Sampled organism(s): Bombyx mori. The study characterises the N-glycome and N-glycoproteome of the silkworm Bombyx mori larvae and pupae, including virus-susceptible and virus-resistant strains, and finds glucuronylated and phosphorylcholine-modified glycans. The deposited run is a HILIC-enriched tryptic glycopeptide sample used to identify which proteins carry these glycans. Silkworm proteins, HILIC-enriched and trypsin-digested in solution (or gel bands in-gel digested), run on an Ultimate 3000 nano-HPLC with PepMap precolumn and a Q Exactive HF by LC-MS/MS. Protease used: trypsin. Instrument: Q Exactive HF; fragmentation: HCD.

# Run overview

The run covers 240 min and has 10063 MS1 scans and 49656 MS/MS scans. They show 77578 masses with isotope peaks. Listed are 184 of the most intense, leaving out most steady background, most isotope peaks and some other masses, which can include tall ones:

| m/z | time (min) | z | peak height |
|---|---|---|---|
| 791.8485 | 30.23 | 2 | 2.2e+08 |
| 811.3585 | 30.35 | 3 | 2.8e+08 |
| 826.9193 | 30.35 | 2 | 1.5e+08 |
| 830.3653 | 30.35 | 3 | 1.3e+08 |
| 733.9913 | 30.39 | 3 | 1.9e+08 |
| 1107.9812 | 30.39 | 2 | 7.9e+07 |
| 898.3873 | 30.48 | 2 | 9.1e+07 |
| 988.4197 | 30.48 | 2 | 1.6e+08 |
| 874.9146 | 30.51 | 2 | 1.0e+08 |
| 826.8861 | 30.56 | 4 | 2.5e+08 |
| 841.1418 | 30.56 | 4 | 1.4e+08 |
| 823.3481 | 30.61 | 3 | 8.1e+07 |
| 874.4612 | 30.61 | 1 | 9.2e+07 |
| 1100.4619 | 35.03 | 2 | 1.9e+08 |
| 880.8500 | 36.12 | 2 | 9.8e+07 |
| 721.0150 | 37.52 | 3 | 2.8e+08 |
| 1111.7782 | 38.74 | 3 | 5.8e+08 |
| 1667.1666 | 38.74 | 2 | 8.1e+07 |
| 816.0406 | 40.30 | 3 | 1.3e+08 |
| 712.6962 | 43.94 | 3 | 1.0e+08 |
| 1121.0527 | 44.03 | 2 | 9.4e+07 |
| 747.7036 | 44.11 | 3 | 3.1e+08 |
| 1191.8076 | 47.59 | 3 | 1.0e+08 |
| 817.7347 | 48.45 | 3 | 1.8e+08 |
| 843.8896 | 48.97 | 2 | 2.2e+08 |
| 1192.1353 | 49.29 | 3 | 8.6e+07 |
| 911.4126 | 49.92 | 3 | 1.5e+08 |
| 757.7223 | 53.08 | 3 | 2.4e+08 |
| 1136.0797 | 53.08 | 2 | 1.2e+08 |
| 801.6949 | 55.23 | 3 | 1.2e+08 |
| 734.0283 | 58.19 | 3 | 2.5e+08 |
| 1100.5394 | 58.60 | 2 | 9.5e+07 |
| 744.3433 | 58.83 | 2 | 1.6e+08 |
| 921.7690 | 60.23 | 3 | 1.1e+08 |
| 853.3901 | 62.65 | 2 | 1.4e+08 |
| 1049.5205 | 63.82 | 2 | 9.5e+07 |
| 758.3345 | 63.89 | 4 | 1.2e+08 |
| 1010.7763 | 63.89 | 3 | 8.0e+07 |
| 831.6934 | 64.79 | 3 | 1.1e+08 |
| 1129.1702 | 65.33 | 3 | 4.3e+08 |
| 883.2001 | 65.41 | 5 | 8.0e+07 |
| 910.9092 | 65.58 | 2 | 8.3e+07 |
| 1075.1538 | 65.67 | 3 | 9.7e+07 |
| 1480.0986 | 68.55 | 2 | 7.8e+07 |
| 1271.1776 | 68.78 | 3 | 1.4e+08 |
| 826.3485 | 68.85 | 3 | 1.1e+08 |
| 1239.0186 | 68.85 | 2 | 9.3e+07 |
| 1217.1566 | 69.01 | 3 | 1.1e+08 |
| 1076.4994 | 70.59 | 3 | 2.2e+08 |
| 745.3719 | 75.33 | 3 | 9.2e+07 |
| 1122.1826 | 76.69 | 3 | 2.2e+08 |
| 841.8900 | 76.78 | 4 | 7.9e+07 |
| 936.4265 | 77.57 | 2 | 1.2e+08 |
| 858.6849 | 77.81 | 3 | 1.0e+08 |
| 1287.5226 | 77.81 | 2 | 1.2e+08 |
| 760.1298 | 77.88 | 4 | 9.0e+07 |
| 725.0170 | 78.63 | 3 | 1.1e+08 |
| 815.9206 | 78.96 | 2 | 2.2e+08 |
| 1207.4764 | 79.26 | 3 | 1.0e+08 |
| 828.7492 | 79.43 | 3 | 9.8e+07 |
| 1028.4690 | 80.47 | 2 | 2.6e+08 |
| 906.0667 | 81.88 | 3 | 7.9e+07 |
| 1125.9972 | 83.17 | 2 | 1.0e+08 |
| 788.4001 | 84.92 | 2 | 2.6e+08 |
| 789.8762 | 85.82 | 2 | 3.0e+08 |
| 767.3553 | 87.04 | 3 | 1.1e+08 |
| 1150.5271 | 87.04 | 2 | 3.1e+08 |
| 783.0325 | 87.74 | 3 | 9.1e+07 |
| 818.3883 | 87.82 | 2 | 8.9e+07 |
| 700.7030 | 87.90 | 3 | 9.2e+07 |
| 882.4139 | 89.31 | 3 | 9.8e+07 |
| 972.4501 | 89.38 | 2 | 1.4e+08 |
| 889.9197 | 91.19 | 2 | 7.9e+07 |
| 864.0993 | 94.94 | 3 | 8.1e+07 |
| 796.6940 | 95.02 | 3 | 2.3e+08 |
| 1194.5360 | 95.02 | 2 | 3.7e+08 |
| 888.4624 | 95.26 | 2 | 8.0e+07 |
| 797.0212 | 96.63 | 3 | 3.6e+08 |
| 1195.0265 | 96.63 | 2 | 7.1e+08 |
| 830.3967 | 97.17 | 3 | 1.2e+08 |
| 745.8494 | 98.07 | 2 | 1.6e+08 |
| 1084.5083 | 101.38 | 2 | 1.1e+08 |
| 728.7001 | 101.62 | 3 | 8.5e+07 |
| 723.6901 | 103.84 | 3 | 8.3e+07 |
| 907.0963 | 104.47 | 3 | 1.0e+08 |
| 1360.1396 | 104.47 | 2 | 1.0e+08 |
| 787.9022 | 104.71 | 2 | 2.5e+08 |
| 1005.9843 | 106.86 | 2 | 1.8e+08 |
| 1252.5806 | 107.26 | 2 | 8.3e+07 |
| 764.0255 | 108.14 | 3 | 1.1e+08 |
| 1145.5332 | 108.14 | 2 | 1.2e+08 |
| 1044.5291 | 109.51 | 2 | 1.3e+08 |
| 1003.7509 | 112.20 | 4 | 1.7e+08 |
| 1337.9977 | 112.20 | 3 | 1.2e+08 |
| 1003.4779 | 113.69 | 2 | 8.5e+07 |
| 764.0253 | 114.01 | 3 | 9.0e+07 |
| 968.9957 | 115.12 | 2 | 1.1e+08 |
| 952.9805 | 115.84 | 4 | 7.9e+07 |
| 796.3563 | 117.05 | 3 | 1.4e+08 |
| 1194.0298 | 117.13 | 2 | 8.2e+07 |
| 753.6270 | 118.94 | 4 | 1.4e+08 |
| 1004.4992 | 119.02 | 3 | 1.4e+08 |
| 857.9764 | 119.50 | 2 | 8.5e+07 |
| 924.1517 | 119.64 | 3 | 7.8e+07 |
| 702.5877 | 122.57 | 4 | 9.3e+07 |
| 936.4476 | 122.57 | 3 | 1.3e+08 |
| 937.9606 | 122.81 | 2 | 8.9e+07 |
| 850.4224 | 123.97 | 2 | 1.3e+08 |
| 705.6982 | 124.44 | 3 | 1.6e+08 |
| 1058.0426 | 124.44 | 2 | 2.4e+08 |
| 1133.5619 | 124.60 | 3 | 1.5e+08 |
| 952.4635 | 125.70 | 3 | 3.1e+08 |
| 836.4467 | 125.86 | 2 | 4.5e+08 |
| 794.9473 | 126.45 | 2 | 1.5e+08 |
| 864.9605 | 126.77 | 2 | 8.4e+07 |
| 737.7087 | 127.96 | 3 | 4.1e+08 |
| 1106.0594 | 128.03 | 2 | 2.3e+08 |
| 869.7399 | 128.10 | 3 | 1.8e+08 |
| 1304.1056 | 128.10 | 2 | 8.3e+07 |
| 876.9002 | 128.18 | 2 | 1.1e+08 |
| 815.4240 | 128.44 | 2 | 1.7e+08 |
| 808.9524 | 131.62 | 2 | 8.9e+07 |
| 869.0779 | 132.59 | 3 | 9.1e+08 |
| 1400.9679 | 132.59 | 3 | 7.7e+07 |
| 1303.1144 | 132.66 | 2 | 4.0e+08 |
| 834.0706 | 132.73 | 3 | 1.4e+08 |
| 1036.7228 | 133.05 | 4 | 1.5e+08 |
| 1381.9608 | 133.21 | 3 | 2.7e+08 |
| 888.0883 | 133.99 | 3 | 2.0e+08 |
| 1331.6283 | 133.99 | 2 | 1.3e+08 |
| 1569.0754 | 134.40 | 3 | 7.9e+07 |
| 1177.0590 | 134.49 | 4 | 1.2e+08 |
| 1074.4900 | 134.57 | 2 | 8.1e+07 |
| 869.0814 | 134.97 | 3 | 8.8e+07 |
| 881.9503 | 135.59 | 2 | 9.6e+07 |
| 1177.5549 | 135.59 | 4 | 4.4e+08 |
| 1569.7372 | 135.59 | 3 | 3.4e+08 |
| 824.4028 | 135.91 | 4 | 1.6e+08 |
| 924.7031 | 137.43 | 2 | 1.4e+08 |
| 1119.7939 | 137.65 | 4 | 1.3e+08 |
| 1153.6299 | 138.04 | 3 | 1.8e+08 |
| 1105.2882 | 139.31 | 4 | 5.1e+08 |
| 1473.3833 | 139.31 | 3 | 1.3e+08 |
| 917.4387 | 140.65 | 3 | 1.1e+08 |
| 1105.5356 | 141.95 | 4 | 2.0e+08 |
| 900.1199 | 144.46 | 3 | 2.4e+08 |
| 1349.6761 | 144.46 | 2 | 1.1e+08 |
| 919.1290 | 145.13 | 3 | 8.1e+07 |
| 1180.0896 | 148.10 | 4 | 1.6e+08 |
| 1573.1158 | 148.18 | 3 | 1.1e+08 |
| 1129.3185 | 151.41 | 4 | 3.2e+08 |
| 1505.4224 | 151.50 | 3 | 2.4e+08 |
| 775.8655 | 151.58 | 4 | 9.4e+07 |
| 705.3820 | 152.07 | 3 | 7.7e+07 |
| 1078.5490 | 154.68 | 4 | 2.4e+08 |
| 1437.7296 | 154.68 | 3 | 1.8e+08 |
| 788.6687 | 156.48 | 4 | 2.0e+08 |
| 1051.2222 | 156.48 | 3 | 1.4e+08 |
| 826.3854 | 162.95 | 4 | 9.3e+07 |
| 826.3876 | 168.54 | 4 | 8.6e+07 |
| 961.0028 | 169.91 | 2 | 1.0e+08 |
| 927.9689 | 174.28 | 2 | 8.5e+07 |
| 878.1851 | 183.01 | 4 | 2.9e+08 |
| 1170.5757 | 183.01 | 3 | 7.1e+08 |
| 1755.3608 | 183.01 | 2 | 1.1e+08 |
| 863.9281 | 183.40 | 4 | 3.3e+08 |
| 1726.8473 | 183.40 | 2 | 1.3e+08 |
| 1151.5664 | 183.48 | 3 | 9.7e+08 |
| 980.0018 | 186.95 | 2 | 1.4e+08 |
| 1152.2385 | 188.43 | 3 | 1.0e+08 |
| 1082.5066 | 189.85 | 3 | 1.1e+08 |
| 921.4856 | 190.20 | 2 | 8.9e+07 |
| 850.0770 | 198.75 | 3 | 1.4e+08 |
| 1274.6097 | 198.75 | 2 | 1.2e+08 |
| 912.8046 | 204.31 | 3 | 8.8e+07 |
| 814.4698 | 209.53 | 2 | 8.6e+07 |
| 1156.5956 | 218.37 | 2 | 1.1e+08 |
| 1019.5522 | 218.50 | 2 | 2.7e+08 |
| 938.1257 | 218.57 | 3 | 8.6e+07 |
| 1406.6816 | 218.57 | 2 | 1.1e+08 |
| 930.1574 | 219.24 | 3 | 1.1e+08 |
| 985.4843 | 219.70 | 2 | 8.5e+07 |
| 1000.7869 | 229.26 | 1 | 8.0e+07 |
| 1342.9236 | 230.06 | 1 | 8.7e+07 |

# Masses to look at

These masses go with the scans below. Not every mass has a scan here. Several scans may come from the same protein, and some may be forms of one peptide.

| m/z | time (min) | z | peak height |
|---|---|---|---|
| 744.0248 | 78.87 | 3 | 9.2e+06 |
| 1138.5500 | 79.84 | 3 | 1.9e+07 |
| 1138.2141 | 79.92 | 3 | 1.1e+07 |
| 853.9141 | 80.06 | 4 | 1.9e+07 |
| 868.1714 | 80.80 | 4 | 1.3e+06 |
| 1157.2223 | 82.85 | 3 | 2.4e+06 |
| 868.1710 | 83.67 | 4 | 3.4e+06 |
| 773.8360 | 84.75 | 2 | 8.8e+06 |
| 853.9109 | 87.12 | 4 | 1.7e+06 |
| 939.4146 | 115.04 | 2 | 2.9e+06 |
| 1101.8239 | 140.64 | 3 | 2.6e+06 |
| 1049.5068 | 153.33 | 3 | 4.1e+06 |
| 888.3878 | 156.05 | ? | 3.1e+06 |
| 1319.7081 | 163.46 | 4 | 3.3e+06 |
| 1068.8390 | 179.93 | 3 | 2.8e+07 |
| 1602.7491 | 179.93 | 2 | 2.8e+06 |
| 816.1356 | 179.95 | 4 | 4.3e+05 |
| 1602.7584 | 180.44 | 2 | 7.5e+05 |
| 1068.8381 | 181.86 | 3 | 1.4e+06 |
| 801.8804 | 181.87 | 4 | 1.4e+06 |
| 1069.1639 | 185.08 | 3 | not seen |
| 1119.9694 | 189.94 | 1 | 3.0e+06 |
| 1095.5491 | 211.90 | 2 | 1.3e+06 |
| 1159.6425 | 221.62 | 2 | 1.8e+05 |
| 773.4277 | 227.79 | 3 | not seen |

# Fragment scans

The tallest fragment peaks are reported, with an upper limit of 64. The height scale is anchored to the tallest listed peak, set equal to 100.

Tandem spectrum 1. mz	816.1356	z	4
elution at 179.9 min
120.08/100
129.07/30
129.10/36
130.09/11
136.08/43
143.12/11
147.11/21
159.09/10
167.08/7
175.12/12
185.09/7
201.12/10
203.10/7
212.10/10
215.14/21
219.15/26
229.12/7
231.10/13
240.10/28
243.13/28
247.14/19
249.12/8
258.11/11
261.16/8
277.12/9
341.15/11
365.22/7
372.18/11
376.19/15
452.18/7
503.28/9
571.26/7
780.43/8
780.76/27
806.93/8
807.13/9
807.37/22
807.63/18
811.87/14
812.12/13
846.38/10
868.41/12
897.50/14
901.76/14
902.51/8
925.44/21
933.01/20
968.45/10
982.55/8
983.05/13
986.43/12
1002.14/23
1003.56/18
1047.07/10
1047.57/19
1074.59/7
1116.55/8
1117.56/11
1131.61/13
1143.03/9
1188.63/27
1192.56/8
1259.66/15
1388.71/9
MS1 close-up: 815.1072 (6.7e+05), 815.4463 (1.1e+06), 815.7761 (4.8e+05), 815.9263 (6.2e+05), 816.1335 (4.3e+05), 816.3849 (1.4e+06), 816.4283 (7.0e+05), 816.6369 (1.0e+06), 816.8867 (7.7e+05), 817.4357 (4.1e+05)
Rank 1: unknown

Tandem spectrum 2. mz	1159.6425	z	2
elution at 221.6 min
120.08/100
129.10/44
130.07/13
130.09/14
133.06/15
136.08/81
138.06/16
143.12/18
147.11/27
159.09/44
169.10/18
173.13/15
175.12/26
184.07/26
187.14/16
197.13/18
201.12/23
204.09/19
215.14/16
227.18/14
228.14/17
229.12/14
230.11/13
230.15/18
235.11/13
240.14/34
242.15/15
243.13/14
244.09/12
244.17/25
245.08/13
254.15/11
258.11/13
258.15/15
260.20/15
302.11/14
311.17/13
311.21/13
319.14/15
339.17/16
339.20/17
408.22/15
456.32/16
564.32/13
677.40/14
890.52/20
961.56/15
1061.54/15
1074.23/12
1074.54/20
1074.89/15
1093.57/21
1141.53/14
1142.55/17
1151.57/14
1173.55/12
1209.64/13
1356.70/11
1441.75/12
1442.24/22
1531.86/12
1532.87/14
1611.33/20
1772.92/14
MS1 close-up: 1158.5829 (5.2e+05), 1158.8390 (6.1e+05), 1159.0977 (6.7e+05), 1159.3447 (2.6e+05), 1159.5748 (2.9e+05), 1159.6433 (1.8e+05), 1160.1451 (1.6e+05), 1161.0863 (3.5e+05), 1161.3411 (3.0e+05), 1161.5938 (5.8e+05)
Rank 1: TIAETLSAQTEVLAGGVLGVNFK
Confidence: 90%
Peak assignments:
120.08  immonium F
129.10  y(1)-H2O
130.09  y(1)-NH3
147.11  y(1)
187.14  a(2)
197.13  b(2)-H2O
215.14  b(2)
242.15  internal-LAG
408.22  y(3)
564.32  y(5)
677.40  y(6)
890.52  y(9)
961.56  y(10)
1531.86  y(15)
1532.87  y(15) isotope

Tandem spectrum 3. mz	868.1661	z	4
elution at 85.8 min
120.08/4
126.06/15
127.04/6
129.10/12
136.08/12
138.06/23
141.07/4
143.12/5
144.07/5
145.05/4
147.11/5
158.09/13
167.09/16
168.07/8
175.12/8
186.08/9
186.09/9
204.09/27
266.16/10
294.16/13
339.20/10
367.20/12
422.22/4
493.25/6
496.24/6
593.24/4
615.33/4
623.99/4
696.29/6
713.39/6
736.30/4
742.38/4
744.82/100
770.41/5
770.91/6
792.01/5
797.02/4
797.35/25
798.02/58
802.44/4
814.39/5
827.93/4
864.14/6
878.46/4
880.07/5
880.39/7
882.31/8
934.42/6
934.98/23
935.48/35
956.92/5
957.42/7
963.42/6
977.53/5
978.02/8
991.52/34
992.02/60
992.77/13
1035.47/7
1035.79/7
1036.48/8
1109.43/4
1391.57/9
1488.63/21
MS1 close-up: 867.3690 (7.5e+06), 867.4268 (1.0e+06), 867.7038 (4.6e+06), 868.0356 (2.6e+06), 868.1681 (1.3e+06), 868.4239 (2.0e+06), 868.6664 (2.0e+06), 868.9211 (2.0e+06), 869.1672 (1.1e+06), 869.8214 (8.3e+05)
Rank 1: H[Carbamidomethyl]VQAPVTRPDAPVNNTGGLPPGQNIC[Carbamidomethyl]EEC[Carbamidomethyl]ER
Confidence: 25%
Not ruled out: [Carbamidomethyl]-HVQAPVTRPDAPVNNTGGLPPGQNIC[Carbamidomethyl]EEC[Carbamidomethyl]ER, probability 10%
Same sequence; the site is what is uncertain.
Peak assignments (best match):
158.09  y(1)-NH3
167.09  a(1)
175.12  y(1)
266.16  a(2)
294.16  b(2)
422.22  b(3)
493.25  b(4)
593.24  y(4)
615.33  b(11)^2+
696.29  y(11)^2+
713.39  b(13)^2+
736.30  y(12)-NH3^2+
744.82  y(12)^2+
770.41  b(14)^2+
770.91  b(14)^2+ isotope
882.31  y(6)
934.98  b(18)^2+
935.48  b(18)^2+ isotope
956.92  y(17)-H2O^2+
957.42  y(17)-H2O^2+ isotope
991.52  b(19)^2+
992.02  b(19)^2+ isotope
1109.43  y(8)
1391.57  y(11)
1488.63  y(12)

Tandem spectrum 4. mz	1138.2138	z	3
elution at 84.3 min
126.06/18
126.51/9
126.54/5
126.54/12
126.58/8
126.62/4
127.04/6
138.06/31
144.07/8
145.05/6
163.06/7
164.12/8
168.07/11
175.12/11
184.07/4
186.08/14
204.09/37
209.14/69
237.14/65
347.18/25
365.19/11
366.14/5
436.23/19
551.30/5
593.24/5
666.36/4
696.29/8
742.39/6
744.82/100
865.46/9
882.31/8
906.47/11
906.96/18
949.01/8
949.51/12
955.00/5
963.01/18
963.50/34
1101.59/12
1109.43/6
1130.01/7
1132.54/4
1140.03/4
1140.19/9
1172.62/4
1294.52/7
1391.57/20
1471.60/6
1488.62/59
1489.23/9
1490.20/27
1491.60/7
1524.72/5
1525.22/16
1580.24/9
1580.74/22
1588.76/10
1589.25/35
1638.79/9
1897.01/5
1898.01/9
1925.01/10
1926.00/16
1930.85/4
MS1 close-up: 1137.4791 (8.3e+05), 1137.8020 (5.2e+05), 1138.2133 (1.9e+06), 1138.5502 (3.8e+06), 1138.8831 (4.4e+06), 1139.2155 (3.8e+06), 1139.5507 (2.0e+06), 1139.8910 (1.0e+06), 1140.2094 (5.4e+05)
Rank 1: HVQAPVTRPDAPVNNTGGLPPGQNIC[Carbamidomethyl]EEC[Carbamidomethyl]ER
Confidence: 90%
Peak assignments:
175.12  y(1)
209.14  a(2)
237.14  b(2)
347.18  b(3)-H2O
365.19  b(3)
436.23  b(4)
551.30  b(10)^2+
593.24  y(4)
666.36  internal-PVTRPD
696.29  y(11)^2+
744.82  y(12)^2+
882.31  y(6)
906.47  b(18)^2+
906.96  b(18)^2+ isotope
963.01  b(19)^2+
963.50  b(19)^2+ isotope
1101.59  b(10)
1109.43  y(8)
1132.54  precursor-NH3^3+
1172.62  b(11)
1294.52  y(10)
1391.57  y(11)
1471.60  y(12)-NH3
1488.62  y(12)
1524.72  y(28)^2+
1525.22  y(28)^2+ isotope
1580.24  y(29)-NH3^2+
1580.74  y(29)-NH3^2+ isotope
1588.76  y(29)^2+
1589.25  y(29)^2+ isotope
1897.01  a(19)
1898.01  a(19) isotope
1925.01  b(19)
1926.00  b(19) isotope
1930.85  y(17)

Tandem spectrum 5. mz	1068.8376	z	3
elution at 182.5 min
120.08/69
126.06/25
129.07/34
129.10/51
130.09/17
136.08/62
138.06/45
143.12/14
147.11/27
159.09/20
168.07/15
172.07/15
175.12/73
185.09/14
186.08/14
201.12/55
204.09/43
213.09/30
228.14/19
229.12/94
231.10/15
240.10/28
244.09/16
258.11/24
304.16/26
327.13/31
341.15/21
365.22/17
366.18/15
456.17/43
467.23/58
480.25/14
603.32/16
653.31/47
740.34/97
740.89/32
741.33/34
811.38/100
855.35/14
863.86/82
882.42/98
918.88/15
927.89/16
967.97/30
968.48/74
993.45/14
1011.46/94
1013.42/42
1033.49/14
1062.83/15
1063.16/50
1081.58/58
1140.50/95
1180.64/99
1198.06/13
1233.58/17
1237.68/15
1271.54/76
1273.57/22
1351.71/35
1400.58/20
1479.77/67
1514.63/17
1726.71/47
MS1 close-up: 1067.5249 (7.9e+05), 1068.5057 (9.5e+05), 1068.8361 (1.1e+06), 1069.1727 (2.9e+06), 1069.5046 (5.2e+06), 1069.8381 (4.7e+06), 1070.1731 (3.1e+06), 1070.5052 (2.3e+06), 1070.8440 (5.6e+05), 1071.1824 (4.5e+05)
Rank 1: EQTEATFAVSDKDDFTHELNEFGIDFAK
Confidence: 60%
Peak assignments:
120.08  immonium F
129.10  y(1)-H2O
130.09  y(1)-NH3
147.11  y(1)
201.12  y(2)-NH3
240.10  b(2)-H2O
258.11  b(2)
341.15  b(3)-H2O
365.22  y(3)
480.25  y(4)
1062.83  precursor-H2O^3+
1063.16  precursor-NH3^3+

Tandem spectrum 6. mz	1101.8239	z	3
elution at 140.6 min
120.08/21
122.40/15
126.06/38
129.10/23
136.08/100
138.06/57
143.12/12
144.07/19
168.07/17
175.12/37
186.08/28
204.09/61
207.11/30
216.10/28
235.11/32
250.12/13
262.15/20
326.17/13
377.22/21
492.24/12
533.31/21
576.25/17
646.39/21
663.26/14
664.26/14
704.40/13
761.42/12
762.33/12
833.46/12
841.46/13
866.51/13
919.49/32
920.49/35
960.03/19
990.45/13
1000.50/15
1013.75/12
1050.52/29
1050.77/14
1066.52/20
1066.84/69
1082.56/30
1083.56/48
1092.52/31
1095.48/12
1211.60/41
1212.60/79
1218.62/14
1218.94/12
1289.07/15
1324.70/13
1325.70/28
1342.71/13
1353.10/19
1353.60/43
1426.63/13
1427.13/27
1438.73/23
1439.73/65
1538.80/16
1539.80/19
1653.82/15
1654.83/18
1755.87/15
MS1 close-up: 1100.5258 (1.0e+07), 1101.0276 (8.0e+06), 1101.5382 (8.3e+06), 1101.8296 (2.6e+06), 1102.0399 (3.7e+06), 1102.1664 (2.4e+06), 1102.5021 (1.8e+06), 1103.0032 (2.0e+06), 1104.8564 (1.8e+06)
Rank 1: YASQFGAGSSYAYFHDEDESTFHLVDTTR isolated at M+2
Confidence: 80%
Not ruled out: YASQ[Deamidated]FGAGSSYAYFHDEDESTFHLVDTTR isolated at M+1, probability 5%
Either deamidation, or the instrument picked a heavier isotope.
Peak assignments (best match):
120.08  immonium F
136.08  immonium Y
175.12  y(1)
207.11  a(2)
216.10  internal-AGS
235.11  b(2)
377.22  y(3)
492.24  y(4)
704.40  y(6)
841.46  y(7)
1095.48  precursor-NH3^3+
1289.07  y(22)^2+
1353.10  y(24)^2+
1353.60  y(24)^2+ isotope
1426.63  y(25)^2+
1427.13  y(25)^2+ isotope

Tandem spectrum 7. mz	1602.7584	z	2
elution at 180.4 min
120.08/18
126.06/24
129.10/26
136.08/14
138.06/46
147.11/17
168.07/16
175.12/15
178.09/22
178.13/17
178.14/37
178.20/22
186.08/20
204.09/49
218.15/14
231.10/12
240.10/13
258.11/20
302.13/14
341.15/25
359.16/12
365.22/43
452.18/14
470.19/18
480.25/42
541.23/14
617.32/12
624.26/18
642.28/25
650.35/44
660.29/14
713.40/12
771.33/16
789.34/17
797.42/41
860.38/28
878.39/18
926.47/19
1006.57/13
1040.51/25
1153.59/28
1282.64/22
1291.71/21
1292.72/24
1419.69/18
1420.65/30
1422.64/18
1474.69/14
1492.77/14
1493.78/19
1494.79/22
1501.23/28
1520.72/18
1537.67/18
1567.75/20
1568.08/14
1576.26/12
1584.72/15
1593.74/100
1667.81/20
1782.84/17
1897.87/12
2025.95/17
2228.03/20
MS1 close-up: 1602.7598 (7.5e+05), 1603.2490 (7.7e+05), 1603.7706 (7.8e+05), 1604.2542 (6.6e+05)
Rank 1: EQTEATFAVSDKDDFTHELNEFGIDFAK
Confidence: 99%
Peak assignments:
120.08  immonium F
129.10  y(1)-H2O
147.11  y(1)
218.15  y(2)
231.10  internal-TE
240.10  b(2)-H2O
258.11  b(2)
302.13  internal-TEA
341.15  b(3)-H2O
359.16  b(3)
365.22  y(3)
470.19  b(4)-H2O
480.25  y(4)
541.23  b(5)-H2O
642.28  b(6)-H2O
650.35  y(6)
660.29  b(6)
789.34  b(7)-H2O
797.42  y(7)
860.38  b(8)-H2O
878.39  b(8)
926.47  y(8)
1040.51  y(9)
1153.59  y(10)
1282.64  y(11)
1419.69  y(12)
1420.65  b(25)^2+
1422.64  b(13)
1537.67  b(14)
1593.74  precursor-H2O^2+
1667.81  y(14)
1782.84  y(15)
1897.87  y(16)
2025.95  y(17)
2228.03  y(19)

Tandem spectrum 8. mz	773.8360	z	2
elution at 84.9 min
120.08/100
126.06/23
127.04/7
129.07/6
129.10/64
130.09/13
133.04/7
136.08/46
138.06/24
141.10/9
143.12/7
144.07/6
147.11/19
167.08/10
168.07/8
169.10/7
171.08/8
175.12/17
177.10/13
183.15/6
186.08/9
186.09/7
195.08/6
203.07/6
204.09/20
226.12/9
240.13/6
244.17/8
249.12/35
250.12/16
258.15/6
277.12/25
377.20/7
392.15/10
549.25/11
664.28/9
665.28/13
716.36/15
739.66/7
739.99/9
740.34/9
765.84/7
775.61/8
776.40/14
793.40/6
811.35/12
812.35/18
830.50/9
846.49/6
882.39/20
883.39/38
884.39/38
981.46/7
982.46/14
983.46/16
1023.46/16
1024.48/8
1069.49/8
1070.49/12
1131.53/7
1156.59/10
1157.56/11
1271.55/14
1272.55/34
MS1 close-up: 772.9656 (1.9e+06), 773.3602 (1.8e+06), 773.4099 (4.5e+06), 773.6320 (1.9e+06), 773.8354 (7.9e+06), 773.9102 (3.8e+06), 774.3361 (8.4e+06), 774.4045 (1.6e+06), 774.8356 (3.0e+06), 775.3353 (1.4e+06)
Rank 1: FEDSSVAFDGDTEK
Confidence: 99%
Peak assignments:
120.08  immonium F
129.10  y(1)-H2O
130.09  y(1)-NH3
147.11  y(1)
249.12  a(2)
258.15  y(2)-H2O
277.12  b(2)
377.20  y(3)
392.15  b(3)
549.25  y(5)
664.28  y(6)
665.28  b(6)
811.35  y(7)
882.39  y(8)
883.39  b(8)
884.39  b(8) isotope
981.46  y(9)

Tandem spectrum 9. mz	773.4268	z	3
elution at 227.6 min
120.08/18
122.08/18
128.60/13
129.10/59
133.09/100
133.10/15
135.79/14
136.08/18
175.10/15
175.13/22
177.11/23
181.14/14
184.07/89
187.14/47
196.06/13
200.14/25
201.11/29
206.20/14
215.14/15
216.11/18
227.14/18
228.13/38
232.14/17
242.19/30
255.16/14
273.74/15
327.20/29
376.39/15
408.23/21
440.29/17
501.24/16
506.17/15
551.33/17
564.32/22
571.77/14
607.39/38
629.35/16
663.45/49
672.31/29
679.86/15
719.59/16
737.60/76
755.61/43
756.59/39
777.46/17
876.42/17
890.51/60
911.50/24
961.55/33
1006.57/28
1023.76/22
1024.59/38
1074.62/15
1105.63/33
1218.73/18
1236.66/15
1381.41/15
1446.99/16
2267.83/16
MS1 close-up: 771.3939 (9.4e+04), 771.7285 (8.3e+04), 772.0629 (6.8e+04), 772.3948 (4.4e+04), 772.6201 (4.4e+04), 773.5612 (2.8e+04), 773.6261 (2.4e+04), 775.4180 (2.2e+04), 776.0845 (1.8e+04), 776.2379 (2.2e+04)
Same neutral mass as scan 2, in a different charge state, but 6 min later. The peaks in common include scan 2's b(2), y(3), y(5), y(9) and y(10).
Rank 1: TIAETLSAQTEVLAGGVLGVNFK
Confidence: 90%
Peak assignments:
120.08  immonium F
129.10  y(1)-H2O
187.14  a(2)
215.14  b(2)
408.23  y(3)
564.32  y(5)
629.35  b(6)
890.51  y(9)
961.55  y(10)
1074.62  y(11)

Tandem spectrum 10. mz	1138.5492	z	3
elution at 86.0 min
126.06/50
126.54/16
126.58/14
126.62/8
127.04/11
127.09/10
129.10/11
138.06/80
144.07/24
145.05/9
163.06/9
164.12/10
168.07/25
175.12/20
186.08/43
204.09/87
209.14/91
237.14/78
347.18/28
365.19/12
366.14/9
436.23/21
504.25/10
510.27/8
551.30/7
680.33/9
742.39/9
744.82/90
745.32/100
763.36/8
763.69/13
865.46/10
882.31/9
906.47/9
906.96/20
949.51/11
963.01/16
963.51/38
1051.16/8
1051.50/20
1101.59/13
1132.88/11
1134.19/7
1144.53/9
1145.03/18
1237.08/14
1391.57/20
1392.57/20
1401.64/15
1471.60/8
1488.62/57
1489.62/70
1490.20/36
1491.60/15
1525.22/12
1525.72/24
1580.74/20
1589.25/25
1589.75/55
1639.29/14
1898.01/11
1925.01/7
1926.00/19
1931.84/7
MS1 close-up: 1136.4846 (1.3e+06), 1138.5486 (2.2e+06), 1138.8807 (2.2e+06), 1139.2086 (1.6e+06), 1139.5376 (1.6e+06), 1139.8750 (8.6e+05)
Against scan 4, the neutral mass is about 1.01 Da heavier. Shared peaks include scan 4's b(4), b(10), b(10)^2+, y(1), y(6), y(11), y(12) and y(12)^2+. Shifted by that mass, divided by the ion's charge: scan 4's b(18)^2+ to 906.96, b(19) to 1926.00, b(19)^2+ to 963.51, y(28)^2+ to 1525.22, y(29)^2+ to 1589.25.
Rank 1: HVQAPVTRPDAPVN[Deamidated]NTGGLPPGQNIC[Carbamidomethyl]EEC[Carbamidomethyl]ER
Confidence: 70%
Not ruled out: HVQAPVTRPDAPVNN[Deamidated]TGGLPPGQNIC[Carbamidomethyl]EEC[Carbamidomethyl]ER, probability 15%
Same sequence; the site is what is uncertain.
Peak assignments (best match):
175.12  y(1)
209.14  a(2)
237.14  b(2)
347.18  b(3)-H2O
365.19  b(3)
436.23  b(4)
510.27  internal-PGQNI
551.30  b(10)^2+
742.39  b(14)^2+
744.82  y(12)^2+
745.32  y(12)^2+ isotope
882.31  y(6)
906.96  b(18)^2+
963.51  b(19)^2+
1101.59  b(10)
1132.88  precursor-NH3^3+
1391.57  y(11)
1392.57  y(11) isotope
1471.60  y(12)-NH3
1488.62  y(12)
1489.62  y(12) isotope
1525.22  y(28)^2+
1525.72  y(28)^2+ isotope
1580.74  y(29)-NH3^2+
1589.25  y(29)^2+
1589.75  y(29)^2+ isotope
1926.00  b(19)

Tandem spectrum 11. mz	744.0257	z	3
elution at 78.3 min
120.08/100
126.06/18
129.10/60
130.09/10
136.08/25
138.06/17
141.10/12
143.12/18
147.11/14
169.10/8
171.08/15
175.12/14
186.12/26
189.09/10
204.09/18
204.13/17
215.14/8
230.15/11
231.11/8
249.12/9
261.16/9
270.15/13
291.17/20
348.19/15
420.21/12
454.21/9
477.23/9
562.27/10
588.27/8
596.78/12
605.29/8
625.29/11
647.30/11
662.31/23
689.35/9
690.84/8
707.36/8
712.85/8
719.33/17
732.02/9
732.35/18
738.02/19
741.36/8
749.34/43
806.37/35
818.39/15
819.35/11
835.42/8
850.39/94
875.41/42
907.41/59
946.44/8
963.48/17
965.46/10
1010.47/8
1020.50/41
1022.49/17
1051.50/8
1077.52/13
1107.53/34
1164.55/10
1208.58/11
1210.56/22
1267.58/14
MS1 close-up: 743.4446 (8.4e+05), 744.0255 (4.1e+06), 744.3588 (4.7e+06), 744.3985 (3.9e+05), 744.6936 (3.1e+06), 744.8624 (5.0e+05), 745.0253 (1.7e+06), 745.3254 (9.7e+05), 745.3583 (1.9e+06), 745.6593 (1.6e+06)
Rank 1: KEHESQQKQSLNVEFQDR
Confidence: 90%
Peak assignments:
120.08  immonium F
175.12  y(1)
230.15  a(2)
454.21  y(7)^2+
562.27  b(9)^2+
596.78  b(10)-H2O^2+
738.02  precursor-H2O^3+
907.41  y(7)
1020.50  y(8)
1051.50  y(17)^2+
1107.53  y(9)
1210.56  b(10)

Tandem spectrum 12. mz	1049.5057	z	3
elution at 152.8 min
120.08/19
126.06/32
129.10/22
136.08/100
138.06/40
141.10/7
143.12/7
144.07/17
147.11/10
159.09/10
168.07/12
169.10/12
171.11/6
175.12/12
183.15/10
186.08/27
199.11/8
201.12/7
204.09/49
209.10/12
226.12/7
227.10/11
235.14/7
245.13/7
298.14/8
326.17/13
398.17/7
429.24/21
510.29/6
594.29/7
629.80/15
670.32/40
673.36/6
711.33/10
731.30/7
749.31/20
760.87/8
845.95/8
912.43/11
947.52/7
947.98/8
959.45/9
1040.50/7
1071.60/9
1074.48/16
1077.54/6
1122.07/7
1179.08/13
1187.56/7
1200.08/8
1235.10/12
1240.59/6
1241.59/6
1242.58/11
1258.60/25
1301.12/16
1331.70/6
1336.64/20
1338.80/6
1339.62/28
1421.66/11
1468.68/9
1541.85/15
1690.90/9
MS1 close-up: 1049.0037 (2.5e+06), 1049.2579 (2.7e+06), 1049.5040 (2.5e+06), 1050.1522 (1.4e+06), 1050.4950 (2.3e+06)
Rank 1: DNTEFDLLTVNETSVEPPADDGNSINSPR
Confidence: 90%
Peak assignments:
120.08  immonium F
175.12  y(1)
670.32  y(13)^2+
673.36  y(6)
959.45  y(9)
1040.50  y(20)-H2O^2+
1074.48  y(10)
1242.58  y(12)
1339.62  y(13)
1468.68  y(14)

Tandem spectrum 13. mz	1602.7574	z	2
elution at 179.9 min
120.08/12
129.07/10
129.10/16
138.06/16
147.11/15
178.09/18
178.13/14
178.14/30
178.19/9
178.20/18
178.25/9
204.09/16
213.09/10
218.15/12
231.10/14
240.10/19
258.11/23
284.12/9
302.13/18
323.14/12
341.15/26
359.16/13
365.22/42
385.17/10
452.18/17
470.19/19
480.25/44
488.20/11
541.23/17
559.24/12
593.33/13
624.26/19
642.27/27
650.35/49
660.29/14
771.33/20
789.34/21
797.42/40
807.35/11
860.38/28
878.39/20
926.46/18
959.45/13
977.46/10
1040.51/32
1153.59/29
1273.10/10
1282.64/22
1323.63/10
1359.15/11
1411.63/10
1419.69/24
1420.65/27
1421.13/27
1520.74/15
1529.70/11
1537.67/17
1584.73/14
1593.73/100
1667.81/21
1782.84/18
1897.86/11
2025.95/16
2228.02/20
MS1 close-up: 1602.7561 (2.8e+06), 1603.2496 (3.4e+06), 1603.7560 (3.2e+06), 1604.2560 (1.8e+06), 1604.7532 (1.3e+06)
The same precursor as scan 7. Recurring here: that scan's y(10), y(11), y(12), y(14), y(15), y(16), y(17) and y(19).
Rank 1: EQTEATFAVSDKDDFTHELNEFGIDFAK
Confidence: 99%
Peak assignments:
120.08  immonium F
129.10  y(1)-H2O
147.11  y(1)
213.09  internal-TE-H2O
218.15  y(2)
231.10  internal-TE
240.10  b(2)-H2O
258.11  b(2)
284.12  internal-TEA-H2O
302.13  internal-TEA
341.15  b(3)-H2O
359.16  b(3)
365.22  y(3)
470.19  b(4)-H2O
480.25  y(4)
488.20  b(4)
541.23  b(5)-H2O
559.24  b(5)
593.33  y(5)
642.27  b(6)-H2O
650.35  y(6)
660.29  b(6)
789.34  b(7)-H2O
797.42  y(7)
807.35  b(7)
860.38  b(8)-H2O
878.39  b(8)
926.46  y(8)
959.45  b(9)-H2O
977.46  b(9)
1040.51  y(9)
1153.59  y(10)
1273.10  y(22)^2+
1282.64  y(11)
1323.63  y(23)^2+
1359.15  y(24)^2+
1411.63  b(25)-H2O^2+
1419.69  y(12)
1520.74  y(13)
1529.70  b(27)^2+
1537.67  b(14)
1593.73  precursor-H2O^2+
1667.81  y(14)
1782.84  y(15)
1897.86  y(16)
2025.95  y(17)
2228.02  y(19)

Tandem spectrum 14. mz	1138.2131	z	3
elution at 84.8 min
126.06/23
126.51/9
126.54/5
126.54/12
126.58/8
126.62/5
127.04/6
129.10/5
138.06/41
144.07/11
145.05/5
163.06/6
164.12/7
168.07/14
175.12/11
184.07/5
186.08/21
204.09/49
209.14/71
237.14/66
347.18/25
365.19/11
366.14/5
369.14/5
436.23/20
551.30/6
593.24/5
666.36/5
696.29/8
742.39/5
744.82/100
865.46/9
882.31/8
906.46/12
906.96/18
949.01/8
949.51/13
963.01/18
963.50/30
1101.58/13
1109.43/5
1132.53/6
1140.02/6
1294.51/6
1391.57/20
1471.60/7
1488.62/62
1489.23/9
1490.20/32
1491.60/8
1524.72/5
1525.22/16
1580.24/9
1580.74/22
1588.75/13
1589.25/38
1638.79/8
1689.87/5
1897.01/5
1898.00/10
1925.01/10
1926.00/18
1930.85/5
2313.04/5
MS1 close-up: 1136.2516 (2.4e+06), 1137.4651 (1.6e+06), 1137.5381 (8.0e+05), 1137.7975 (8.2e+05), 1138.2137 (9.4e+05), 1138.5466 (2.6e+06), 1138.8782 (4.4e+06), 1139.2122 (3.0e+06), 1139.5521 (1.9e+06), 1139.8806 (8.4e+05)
The same precursor as scan 4. The peaks in common include scan 4's y(10), y(11), y(11)^2+, y(12), y(12)^2+, y(17), y(28)^2+ and y(29)^2+.
Rank 1: HVQAPVTRPDAPVNNTGGLPPGQNIC[Carbamidomethyl]EEC[Carbamidomethyl]ER
Confidence: 90%
Peak assignments:
175.12  y(1)
209.14  a(2)
237.14  b(2)
347.18  b(3)-H2O
365.19  b(3)
436.23  b(4)
551.30  b(10)^2+
593.24  y(4)
666.36  internal-PVTRPD
696.29  y(11)^2+
744.82  y(12)^2+
882.31  y(6)
906.46  b(18)^2+
906.96  b(18)^2+ isotope
963.01  b(19)^2+
963.50  b(19)^2+ isotope
1101.58  b(10)
1109.43  y(8)
1132.53  precursor-NH3^3+
1294.51  y(10)
1391.57  y(11)
1471.60  y(12)-NH3
1488.62  y(12)
1524.72  y(28)^2+
1525.22  y(28)^2+ isotope
1580.24  y(29)-NH3^2+
1580.74  y(29)-NH3^2+ isotope
1588.75  y(29)^2+
1589.25  y(29)^2+ isotope
1897.01  a(19)
1898.00  a(19) isotope
1925.01  b(19)
1926.00  b(19) isotope
1930.85  y(17)

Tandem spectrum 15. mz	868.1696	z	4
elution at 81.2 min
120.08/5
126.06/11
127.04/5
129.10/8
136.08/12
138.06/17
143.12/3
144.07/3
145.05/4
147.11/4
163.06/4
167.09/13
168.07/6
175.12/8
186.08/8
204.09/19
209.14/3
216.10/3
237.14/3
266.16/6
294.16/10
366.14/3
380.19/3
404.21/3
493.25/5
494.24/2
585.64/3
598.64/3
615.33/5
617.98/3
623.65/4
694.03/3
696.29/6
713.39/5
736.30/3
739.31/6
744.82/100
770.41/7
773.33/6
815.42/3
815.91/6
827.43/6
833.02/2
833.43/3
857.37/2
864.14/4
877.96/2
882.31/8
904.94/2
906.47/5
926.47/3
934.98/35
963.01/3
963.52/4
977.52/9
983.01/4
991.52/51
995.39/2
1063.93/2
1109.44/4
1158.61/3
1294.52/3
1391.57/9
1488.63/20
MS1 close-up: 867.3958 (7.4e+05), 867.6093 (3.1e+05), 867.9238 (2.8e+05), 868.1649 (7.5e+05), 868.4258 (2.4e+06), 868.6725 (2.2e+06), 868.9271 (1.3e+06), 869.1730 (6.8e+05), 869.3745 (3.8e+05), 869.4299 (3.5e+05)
Rank 1: H[Carbamidomethyl]VQAPVTRPDAPVNNTGGLPPGQNIC[Carbamidomethyl]EEC[Carbamidomethyl]ER
Confidence: 45%
Not ruled out: [Carbamidomethyl]-HVQAPVTRPDAPVNNTGGLPPGQNIC[Carbamidomethyl]EEC[Carbamidomethyl]ER, probability 20%
Same sequence; the site is what is uncertain.
Peak assignments (best match):
167.09  a(1)
175.12  y(1)
216.10  internal-NT
266.16  a(2)
294.16  b(2)
380.19  internal-PPGQ
404.21  b(3)-H2O
493.25  b(4)
494.24  internal-PPGQN
585.64  b(16)^3+
615.33  b(11)^2+
623.65  b(18)^3+
696.29  y(11)^2+
713.39  b(13)^2+
736.30  y(12)-NH3^2+
744.82  y(12)^2+
770.41  b(14)^2+
827.43  b(15)^2+
877.96  b(16)^2+
882.31  y(6)
906.47  b(17)^2+
926.47  b(18)-NH3^2+
934.98  b(18)^2+
983.01  b(19)-NH3^2+
991.52  b(19)^2+
995.39  y(7)
1109.44  y(8)
1158.61  b(10)
1294.52  y(10)
1391.57  y(11)
1488.63  y(12)

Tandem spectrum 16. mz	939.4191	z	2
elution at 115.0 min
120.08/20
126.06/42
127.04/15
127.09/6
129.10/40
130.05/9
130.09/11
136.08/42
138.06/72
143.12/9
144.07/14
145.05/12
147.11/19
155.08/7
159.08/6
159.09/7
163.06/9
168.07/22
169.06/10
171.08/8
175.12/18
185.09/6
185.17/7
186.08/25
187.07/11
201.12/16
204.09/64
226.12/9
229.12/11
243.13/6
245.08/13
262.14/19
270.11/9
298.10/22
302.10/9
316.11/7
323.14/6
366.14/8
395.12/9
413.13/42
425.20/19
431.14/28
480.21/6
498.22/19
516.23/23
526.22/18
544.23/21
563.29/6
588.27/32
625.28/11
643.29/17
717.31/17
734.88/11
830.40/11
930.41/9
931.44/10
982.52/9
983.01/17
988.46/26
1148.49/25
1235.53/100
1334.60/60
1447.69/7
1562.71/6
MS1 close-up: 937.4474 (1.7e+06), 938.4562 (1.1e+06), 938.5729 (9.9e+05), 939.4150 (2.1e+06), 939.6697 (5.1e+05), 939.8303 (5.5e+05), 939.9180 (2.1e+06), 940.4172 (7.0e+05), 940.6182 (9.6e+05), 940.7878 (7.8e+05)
Rank 1: EGEDIVSC[Carbamidomethyl]GTLEYYDK
Confidence: 99%
Peak assignments:
129.10  y(1)-H2O
130.09  y(1)-NH3
136.08  immonium Y
147.11  y(1)
159.08  a(2)
169.06  b(2)-H2O
187.07  b(2)
201.12  internal-DI-CO
229.12  internal-DI
243.13  internal-LE
245.08  internal-ED
262.14  y(2)
298.10  b(3)-H2O
302.10  internal-GED
316.11  b(3)
413.13  b(4)-H2O
425.20  y(3)
431.14  b(4)
516.23  a(5)
526.22  b(5)-H2O
544.23  b(5)
588.27  y(4)
625.28  b(6)-H2O
643.29  b(6)
717.31  y(5)
830.40  y(6)
930.41  precursor-H2O^2+
931.44  y(7)
988.46  y(8)
1148.49  y(9)
1235.53  y(10)
1334.60  y(11)
1447.69  y(12)
1562.71  y(13)

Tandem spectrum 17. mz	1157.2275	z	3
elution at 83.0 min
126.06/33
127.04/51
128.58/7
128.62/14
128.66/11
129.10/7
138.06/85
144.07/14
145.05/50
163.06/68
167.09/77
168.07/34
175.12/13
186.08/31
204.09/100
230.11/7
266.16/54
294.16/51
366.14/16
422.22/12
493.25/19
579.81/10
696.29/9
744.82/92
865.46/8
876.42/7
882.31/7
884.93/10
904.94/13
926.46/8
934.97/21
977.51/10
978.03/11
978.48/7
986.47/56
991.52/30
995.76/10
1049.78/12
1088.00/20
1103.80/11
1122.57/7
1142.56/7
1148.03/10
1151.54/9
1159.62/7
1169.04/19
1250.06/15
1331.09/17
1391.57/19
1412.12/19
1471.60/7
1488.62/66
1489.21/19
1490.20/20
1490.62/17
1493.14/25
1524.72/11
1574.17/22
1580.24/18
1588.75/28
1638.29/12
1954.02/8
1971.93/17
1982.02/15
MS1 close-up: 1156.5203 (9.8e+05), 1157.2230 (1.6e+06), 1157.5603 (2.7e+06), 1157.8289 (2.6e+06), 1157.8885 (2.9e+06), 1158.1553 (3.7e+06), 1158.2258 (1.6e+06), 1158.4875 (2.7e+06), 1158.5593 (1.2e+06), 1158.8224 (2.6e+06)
Rank 1: [Carbamidomethyl]-HVQAPVTRPDAPVNNTGGLPPGQNIC[Carbamidomethyl]EEC[Carbamidomethyl]ER
Confidence: 20%
Not ruled out: H[Carbamidomethyl]VQAPVTRPDAPVNNTGGLPPGQNIC[Carbamidomethyl]EEC[Carbamidomethyl]ER, probability 20%
Same sequence; the site is what is uncertain.
Peak assignments (best match):
167.09  a(1)
175.12  y(1)
266.16  a(2)
294.16  b(2)
422.22  b(3)
493.25  b(4)
579.81  b(10)^2+
696.29  y(11)^2+
744.82  y(12)^2+
882.31  y(6)
926.46  b(18)-NH3^2+
934.97  b(18)^2+
991.52  b(19)^2+
1151.54  precursor-NH3^3+
1391.57  y(11)
1471.60  y(12)-NH3
1488.62  y(12)
1489.21  y(27)^2+
1524.72  y(28)^2+
1580.24  y(29)-NH3^2+
1588.75  y(29)^2+
1638.29  y(30)^2+
1954.02  a(19)
1982.02  b(19)

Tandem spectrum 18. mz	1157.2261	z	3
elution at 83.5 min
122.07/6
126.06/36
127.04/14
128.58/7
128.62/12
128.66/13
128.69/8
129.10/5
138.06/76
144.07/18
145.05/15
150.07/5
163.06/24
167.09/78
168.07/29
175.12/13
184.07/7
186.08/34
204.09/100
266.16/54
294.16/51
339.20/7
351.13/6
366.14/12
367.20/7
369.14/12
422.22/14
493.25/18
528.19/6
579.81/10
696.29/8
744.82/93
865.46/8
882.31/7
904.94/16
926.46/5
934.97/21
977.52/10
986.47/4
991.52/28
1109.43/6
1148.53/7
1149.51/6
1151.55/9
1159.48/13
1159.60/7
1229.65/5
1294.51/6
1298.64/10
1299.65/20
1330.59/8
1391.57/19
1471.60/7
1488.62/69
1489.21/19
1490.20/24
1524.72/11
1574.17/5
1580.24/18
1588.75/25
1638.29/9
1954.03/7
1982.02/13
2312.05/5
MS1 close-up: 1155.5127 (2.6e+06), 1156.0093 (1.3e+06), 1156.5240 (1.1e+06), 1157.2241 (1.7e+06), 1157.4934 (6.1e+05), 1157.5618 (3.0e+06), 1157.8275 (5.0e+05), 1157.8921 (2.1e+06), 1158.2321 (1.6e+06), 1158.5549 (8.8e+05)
Rank 1: [Carbamidomethyl]-HVQAPVTRPDAPVNNTGGLPPGQNIC[Carbamidomethyl]EEC[Carbamidomethyl]ER
Confidence: 20%
Not ruled out: H[Carbamidomethyl]VQAPVTRPDAPVNNTGGLPPGQNIC[Carbamidomethyl]EEC[Carbamidomethyl]ER, probability 15%
Same sequence; the site is what is uncertain.
Peak assignments (best match):
167.09  a(1)
175.12  y(1)
266.16  a(2)
294.16  b(2)
422.22  b(3)
493.25  b(4)
579.81  b(10)^2+
696.29  y(11)^2+
744.82  y(12)^2+
882.31  y(6)
926.46  b(18)-NH3^2+
934.97  b(18)^2+
991.52  b(19)^2+
1109.43  y(8)
1151.55  precursor-NH3^3+
1229.65  b(11)
1294.51  y(10)
1391.57  y(11)
1471.60  y(12)-NH3
1488.62  y(12)
1489.21  y(27)^2+
1524.72  y(28)^2+
1580.24  y(29)-NH3^2+
1588.75  y(29)^2+
1638.29  y(30)^2+
1954.03  a(19)
1982.02  b(19)
2312.05  y(21)

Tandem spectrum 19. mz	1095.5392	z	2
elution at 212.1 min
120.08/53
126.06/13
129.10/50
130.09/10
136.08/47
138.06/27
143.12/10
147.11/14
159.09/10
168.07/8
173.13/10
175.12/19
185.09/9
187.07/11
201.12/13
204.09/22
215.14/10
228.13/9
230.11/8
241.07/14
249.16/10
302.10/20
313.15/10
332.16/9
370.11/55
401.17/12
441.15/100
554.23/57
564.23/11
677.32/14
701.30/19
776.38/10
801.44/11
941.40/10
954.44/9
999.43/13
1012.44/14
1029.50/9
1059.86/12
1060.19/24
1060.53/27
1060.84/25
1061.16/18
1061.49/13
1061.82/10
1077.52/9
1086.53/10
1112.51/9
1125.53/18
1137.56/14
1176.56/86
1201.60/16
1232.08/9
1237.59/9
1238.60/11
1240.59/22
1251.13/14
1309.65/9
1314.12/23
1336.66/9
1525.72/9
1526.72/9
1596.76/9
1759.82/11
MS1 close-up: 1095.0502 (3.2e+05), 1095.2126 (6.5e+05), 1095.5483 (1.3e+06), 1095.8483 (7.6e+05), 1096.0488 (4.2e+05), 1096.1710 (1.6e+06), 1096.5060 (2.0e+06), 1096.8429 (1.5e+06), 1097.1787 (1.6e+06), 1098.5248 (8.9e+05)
Rank 1: TAGTVYATDAILATIMC[Carbamidomethyl]C[Carbamidomethyl]TR isolated at M+1
Confidence: 98%
Peak assignments:
136.08  immonium Y
175.12  y(1)
230.11  b(3)
313.15  b(4)-H2O
941.40  y(7)
1012.44  y(8)
1125.53  y(9)
1238.60  y(10)
1309.65  y(11)
1525.72  y(13)
1526.72  y(13) isotope
1596.76  y(14)
1759.82  y(15)

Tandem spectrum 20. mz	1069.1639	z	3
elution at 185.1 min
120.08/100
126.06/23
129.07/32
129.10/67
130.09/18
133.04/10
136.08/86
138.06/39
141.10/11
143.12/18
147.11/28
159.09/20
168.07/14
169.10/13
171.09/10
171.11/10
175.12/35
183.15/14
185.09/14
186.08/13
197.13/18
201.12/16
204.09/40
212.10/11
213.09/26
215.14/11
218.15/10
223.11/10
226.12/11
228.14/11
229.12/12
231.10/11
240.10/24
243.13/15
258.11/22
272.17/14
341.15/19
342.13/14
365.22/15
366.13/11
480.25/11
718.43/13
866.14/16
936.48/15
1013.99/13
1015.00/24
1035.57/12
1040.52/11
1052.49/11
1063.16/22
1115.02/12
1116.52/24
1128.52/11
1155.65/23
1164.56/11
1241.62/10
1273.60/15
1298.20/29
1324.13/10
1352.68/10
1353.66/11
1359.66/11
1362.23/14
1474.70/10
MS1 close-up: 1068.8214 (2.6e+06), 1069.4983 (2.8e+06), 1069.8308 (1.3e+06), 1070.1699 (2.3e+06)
Rank 1: none found

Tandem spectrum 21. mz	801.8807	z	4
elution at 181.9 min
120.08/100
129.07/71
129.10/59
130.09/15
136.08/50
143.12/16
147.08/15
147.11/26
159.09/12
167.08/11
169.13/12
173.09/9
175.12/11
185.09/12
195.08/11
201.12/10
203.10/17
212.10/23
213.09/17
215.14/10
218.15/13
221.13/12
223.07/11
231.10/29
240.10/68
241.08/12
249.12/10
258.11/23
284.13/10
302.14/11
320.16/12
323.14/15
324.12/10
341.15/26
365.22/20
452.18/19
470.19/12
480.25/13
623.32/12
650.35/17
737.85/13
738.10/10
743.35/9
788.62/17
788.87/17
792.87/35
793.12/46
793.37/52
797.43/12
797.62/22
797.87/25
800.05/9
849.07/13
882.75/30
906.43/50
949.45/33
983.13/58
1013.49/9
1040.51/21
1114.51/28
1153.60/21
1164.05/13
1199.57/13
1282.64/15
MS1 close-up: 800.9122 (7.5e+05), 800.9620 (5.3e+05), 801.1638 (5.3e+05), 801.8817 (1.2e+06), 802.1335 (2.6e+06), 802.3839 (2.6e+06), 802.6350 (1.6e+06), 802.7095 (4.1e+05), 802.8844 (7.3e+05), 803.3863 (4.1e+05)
The same neutral mass as scan 13, in a different charge state, but 2 min later. Recurring here: that scan's y(2), y(3), y(4), y(6), y(7), y(9), y(10) and y(11).
Rank 1: EQTEATFAVSDKDDFTHELNEFGIDFAK
Confidence: 99%
Peak assignments:
120.08  immonium F
129.10  y(1)-H2O
130.09  y(1)-NH3
147.11  y(1)
173.09  internal-AT
201.12  y(2)-NH3
203.10  internal-TE-CO
213.09  internal-TE-H2O
218.15  y(2)
221.13  internal-TF-CO
231.10  internal-TE
240.10  b(2)-H2O
241.08  b(2)-NH3
249.12  internal-TF
258.11  b(2)
284.13  internal-TEA-H2O
302.14  internal-TEA
320.16  internal-ATF
341.15  b(3)-H2O
365.22  y(3)
470.19  b(4)-H2O
480.25  y(4)
650.35  y(6)
743.35  y(19)^3+
797.43  y(7)
797.62  precursor-NH3^4+
797.87  precursor-NH3^4+ isotope
800.05  y(21)^3+
849.07  y(22)^3+
882.75  y(23)^3+
906.43  y(24)^3+
949.45  y(16)^2+
983.13  y(26)^3+
1013.49  y(17)^2+
1040.51  y(9)
1114.51  y(19)^2+
1153.60  y(10)
1164.05  y(20)^2+
1199.57  y(21)^2+
1282.64  y(11)

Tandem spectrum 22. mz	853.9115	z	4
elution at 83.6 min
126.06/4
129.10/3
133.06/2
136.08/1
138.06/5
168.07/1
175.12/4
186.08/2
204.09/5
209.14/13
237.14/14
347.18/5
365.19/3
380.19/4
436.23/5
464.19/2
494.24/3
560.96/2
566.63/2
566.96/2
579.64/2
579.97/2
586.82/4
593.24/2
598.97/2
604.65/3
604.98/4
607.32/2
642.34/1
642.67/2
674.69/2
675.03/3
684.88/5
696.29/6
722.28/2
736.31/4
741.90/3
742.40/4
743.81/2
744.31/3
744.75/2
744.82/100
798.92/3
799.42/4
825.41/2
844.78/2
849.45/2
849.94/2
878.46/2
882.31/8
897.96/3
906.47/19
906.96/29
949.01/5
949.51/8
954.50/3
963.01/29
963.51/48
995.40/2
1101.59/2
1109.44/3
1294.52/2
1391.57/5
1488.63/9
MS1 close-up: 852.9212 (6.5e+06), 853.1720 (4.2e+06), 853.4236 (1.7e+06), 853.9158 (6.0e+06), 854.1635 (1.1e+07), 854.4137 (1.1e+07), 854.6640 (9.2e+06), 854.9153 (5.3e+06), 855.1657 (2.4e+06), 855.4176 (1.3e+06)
Same neutral mass as scan 14, in a different charge state. Recurring here: that scan's y(4), y(6), y(8), y(10), y(11), y(11)^2+, y(12) and y(12)^2+.
Rank 1: HVQAPVTRPDAPVNNTGGLPPGQNIC[Carbamidomethyl]EEC[Carbamidomethyl]ER
Confidence: 99%
Peak assignments:
175.12  y(1)
209.14  a(2)
237.14  b(2)
347.18  b(3)-H2O
365.19  b(3)
380.19  internal-PPGQ
436.23  b(4)
464.19  y(3)
494.24  internal-PPGQN
566.63  b(16)^3+
566.96  b(16)^3+ isotope
586.82  b(11)^2+
593.24  y(4)
604.65  b(18)^3+
604.98  b(18)^3+ isotope
607.32  internal-PPGQNI
642.34  b(19)^3+
642.67  b(19)^3+ isotope
674.69  b(20)^3+
675.03  b(20)^3+ isotope
684.88  b(13)^2+
696.29  y(11)^2+
722.28  y(5)
736.31  y(12)-NH3^2+
741.90  b(14)^2+
742.40  b(14)^2+ isotope
744.82  y(12)^2+
798.92  b(15)^2+
799.42  b(15)^2+ isotope
849.45  b(16)^2+
882.31  y(6)
897.96  b(18)-NH3^2+
906.47  b(18)^2+
906.96  b(18)^2+ isotope
954.50  b(19)-NH3^2+
963.01  b(19)^2+
963.51  b(19)^2+ isotope
995.40  y(7)
1101.59  b(10)
1109.44  y(8)
1294.52  y(10)
1391.57  y(11)
1488.63  y(12)

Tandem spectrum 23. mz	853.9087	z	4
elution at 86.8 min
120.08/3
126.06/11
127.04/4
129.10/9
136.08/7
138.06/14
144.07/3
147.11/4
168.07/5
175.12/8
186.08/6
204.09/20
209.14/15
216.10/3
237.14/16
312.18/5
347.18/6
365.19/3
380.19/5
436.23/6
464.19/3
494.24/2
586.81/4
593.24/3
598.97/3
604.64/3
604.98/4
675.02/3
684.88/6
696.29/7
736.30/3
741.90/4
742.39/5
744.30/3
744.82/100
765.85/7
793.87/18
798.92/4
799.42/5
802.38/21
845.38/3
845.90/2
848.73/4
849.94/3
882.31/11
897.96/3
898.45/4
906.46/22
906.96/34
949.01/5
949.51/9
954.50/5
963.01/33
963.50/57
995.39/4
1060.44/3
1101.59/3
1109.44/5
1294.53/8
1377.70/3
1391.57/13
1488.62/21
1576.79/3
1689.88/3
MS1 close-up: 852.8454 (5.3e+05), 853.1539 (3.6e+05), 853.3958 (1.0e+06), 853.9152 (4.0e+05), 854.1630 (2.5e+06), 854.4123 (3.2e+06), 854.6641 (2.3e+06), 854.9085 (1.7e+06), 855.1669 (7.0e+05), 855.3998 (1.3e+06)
The same precursor as scan 22, but 3 min later. The peaks in common include that scan's y(6), y(7), y(8), y(10), y(11), y(11)^2+, y(12) and y(12)^2+.
Rank 1: HVQAPVTRPDAPVNNTGGLPPGQNIC[Carbamidomethyl]EEC[Carbamidomethyl]ER
Confidence: 99%
Peak assignments:
175.12  y(1)
209.14  a(2)
216.10  internal-NT
237.14  b(2)
347.18  b(3)-H2O
365.19  b(3)
380.19  internal-PPGQ
436.23  b(4)
464.19  y(3)
494.24  internal-PPGQN
586.81  b(11)^2+
593.24  y(4)
604.64  b(18)^3+
604.98  b(18)^3+ isotope
684.88  b(13)^2+
696.29  y(11)^2+
736.30  y(12)-NH3^2+
741.90  b(14)^2+
742.39  b(14)^2+ isotope
744.82  y(12)^2+
798.92  b(15)^2+
799.42  b(15)^2+ isotope
882.31  y(6)
897.96  b(18)-NH3^2+
898.45  b(18)-NH3^2+ isotope
906.46  b(18)^2+
906.96  b(18)^2+ isotope
954.50  b(19)-NH3^2+
963.01  b(19)^2+
963.50  b(19)^2+ isotope
995.39  y(7)
1101.59  b(10)
1109.44  y(8)
1294.53  y(10)
1391.57  y(11)
1488.62  y(12)

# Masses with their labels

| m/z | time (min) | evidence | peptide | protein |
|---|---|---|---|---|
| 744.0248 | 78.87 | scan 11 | KEHESQQKQSLNVEFQDR | PDZ and LIM domain protein Zasp (A0A8R2R3L2) |
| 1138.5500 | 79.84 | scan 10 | HVQAPVTRPDAPVN[Deamidated]NTGGLPPGQNIC[Carbamidomethyl]EEC[Carbamidomethyl]ER (site uncertain) | PDZ and LIM domain protein Zasp (A0A8R2R3L2) |
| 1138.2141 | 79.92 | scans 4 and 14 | HVQAPVTRPDAPVNNTGGLPPGQNIC[Carbamidomethyl]EEC[Carbamidomethyl]ER | PDZ and LIM domain protein Zasp (A0A8R2R3L2) |
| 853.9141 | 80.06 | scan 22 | HVQAPVTRPDAPVNNTGGLPPGQNIC[Carbamidomethyl]EEC[Carbamidomethyl]ER | PDZ and LIM domain protein Zasp (A0A8R2R3L2) |
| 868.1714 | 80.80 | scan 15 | H[Carbamidomethyl]VQAPVTRPDAPVNNTGGLPPGQNIC[Carbamidomethyl]EEC[Carbamidomethyl]ER (only a guess) | PDZ and LIM domain protein Zasp (A0A8R2R3L2), if the peptide is right |
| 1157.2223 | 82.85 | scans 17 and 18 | [Carbamidomethyl]-HVQAPVTRPDAPVNNTGGLPPGQNIC[Carbamidomethyl]EEC[Carbamidomethyl]ER (only a guess) | PDZ and LIM domain protein Zasp (A0A8R2R3L2), if the peptide is right |
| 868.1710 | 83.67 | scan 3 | H[Carbamidomethyl]VQAPVTRPDAPVNNTGGLPPGQNIC[Carbamidomethyl]EEC[Carbamidomethyl]ER (only a guess) | PDZ and LIM domain protein Zasp (A0A8R2R3L2), if the peptide is right |
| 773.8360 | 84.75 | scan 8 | FEDSSVAFDGDTEK | erp57 |
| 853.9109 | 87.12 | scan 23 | HVQAPVTRPDAPVNNTGGLPPGQNIC[Carbamidomethyl]EEC[Carbamidomethyl]ER | PDZ and LIM domain protein Zasp (A0A8R2R3L2) |
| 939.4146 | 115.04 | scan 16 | EGEDIVSC[Carbamidomethyl]GTLEYYDK | eIF3-S7 |
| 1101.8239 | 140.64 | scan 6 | YASQFGAGSSYAYFHDEDESTFHLVDTTR isolated at M+2 (uncertain) | eIF3-S7 |
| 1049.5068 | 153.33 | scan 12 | DNTEFDLLTVNETSVEPPADDGNSINSPR | eIF3-S7 |
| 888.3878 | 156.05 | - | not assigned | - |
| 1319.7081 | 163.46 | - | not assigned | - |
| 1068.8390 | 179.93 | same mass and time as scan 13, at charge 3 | EQTEATFAVSDKDDFTHELNEFGIDFAK | erp57 |
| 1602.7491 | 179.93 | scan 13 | EQTEATFAVSDKDDFTHELNEFGIDFAK | erp57 |
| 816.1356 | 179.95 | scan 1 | not assigned | - |
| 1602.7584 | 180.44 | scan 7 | EQTEATFAVSDKDDFTHELNEFGIDFAK | erp57 |
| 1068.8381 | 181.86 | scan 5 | EQTEATFAVSDKDDFTHELNEFGIDFAK (uncertain) | erp57, if the peptide is right |
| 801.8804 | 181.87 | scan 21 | EQTEATFAVSDKDDFTHELNEFGIDFAK | erp57 |
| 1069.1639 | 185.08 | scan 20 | not assigned | - |
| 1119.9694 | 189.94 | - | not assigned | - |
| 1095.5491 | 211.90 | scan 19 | TAGTVYATDAILATIMC[Carbamidomethyl]C[Carbamidomethyl]TR isolated at M+1 | eIF3-S7 |
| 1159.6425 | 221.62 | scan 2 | TIAETLSAQTEVLAGGVLGVNFK | PDZ and LIM domain protein Zasp (A0A8R2R3L2) |
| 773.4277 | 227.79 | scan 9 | TIAETLSAQTEVLAGGVLGVNFK | PDZ and LIM domain protein Zasp (A0A8R2R3L2) |

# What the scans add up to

- Scans 2, 4, 9, 10, 11, 14, 22 and 23: 3 peptides of PDZ and LIM domain protein Zasp (A0A8R2R3L2). These scans cover residues 176-198, 242-272 and 1372-1389 of its 2155 residues. Scans 3, 15, 17 and 18 may belong here too.
- Scans 6, 12, 16 and 19: 4 peptides of Eukaryotic translation initiation factor 3 subunit D (eIF3-S7, Q0ZB77). These scans cover residues 67-95, 181-196, 233-252 and 274-302 of its 549 residues.
- Scans 7, 8, 13 and 21: 2 peptides of Protein disulfide-isomerase (erp57, Q587N3). These scans cover residues 211-224 and 283-310 of its 491 residues. Scan 5 may belong here too.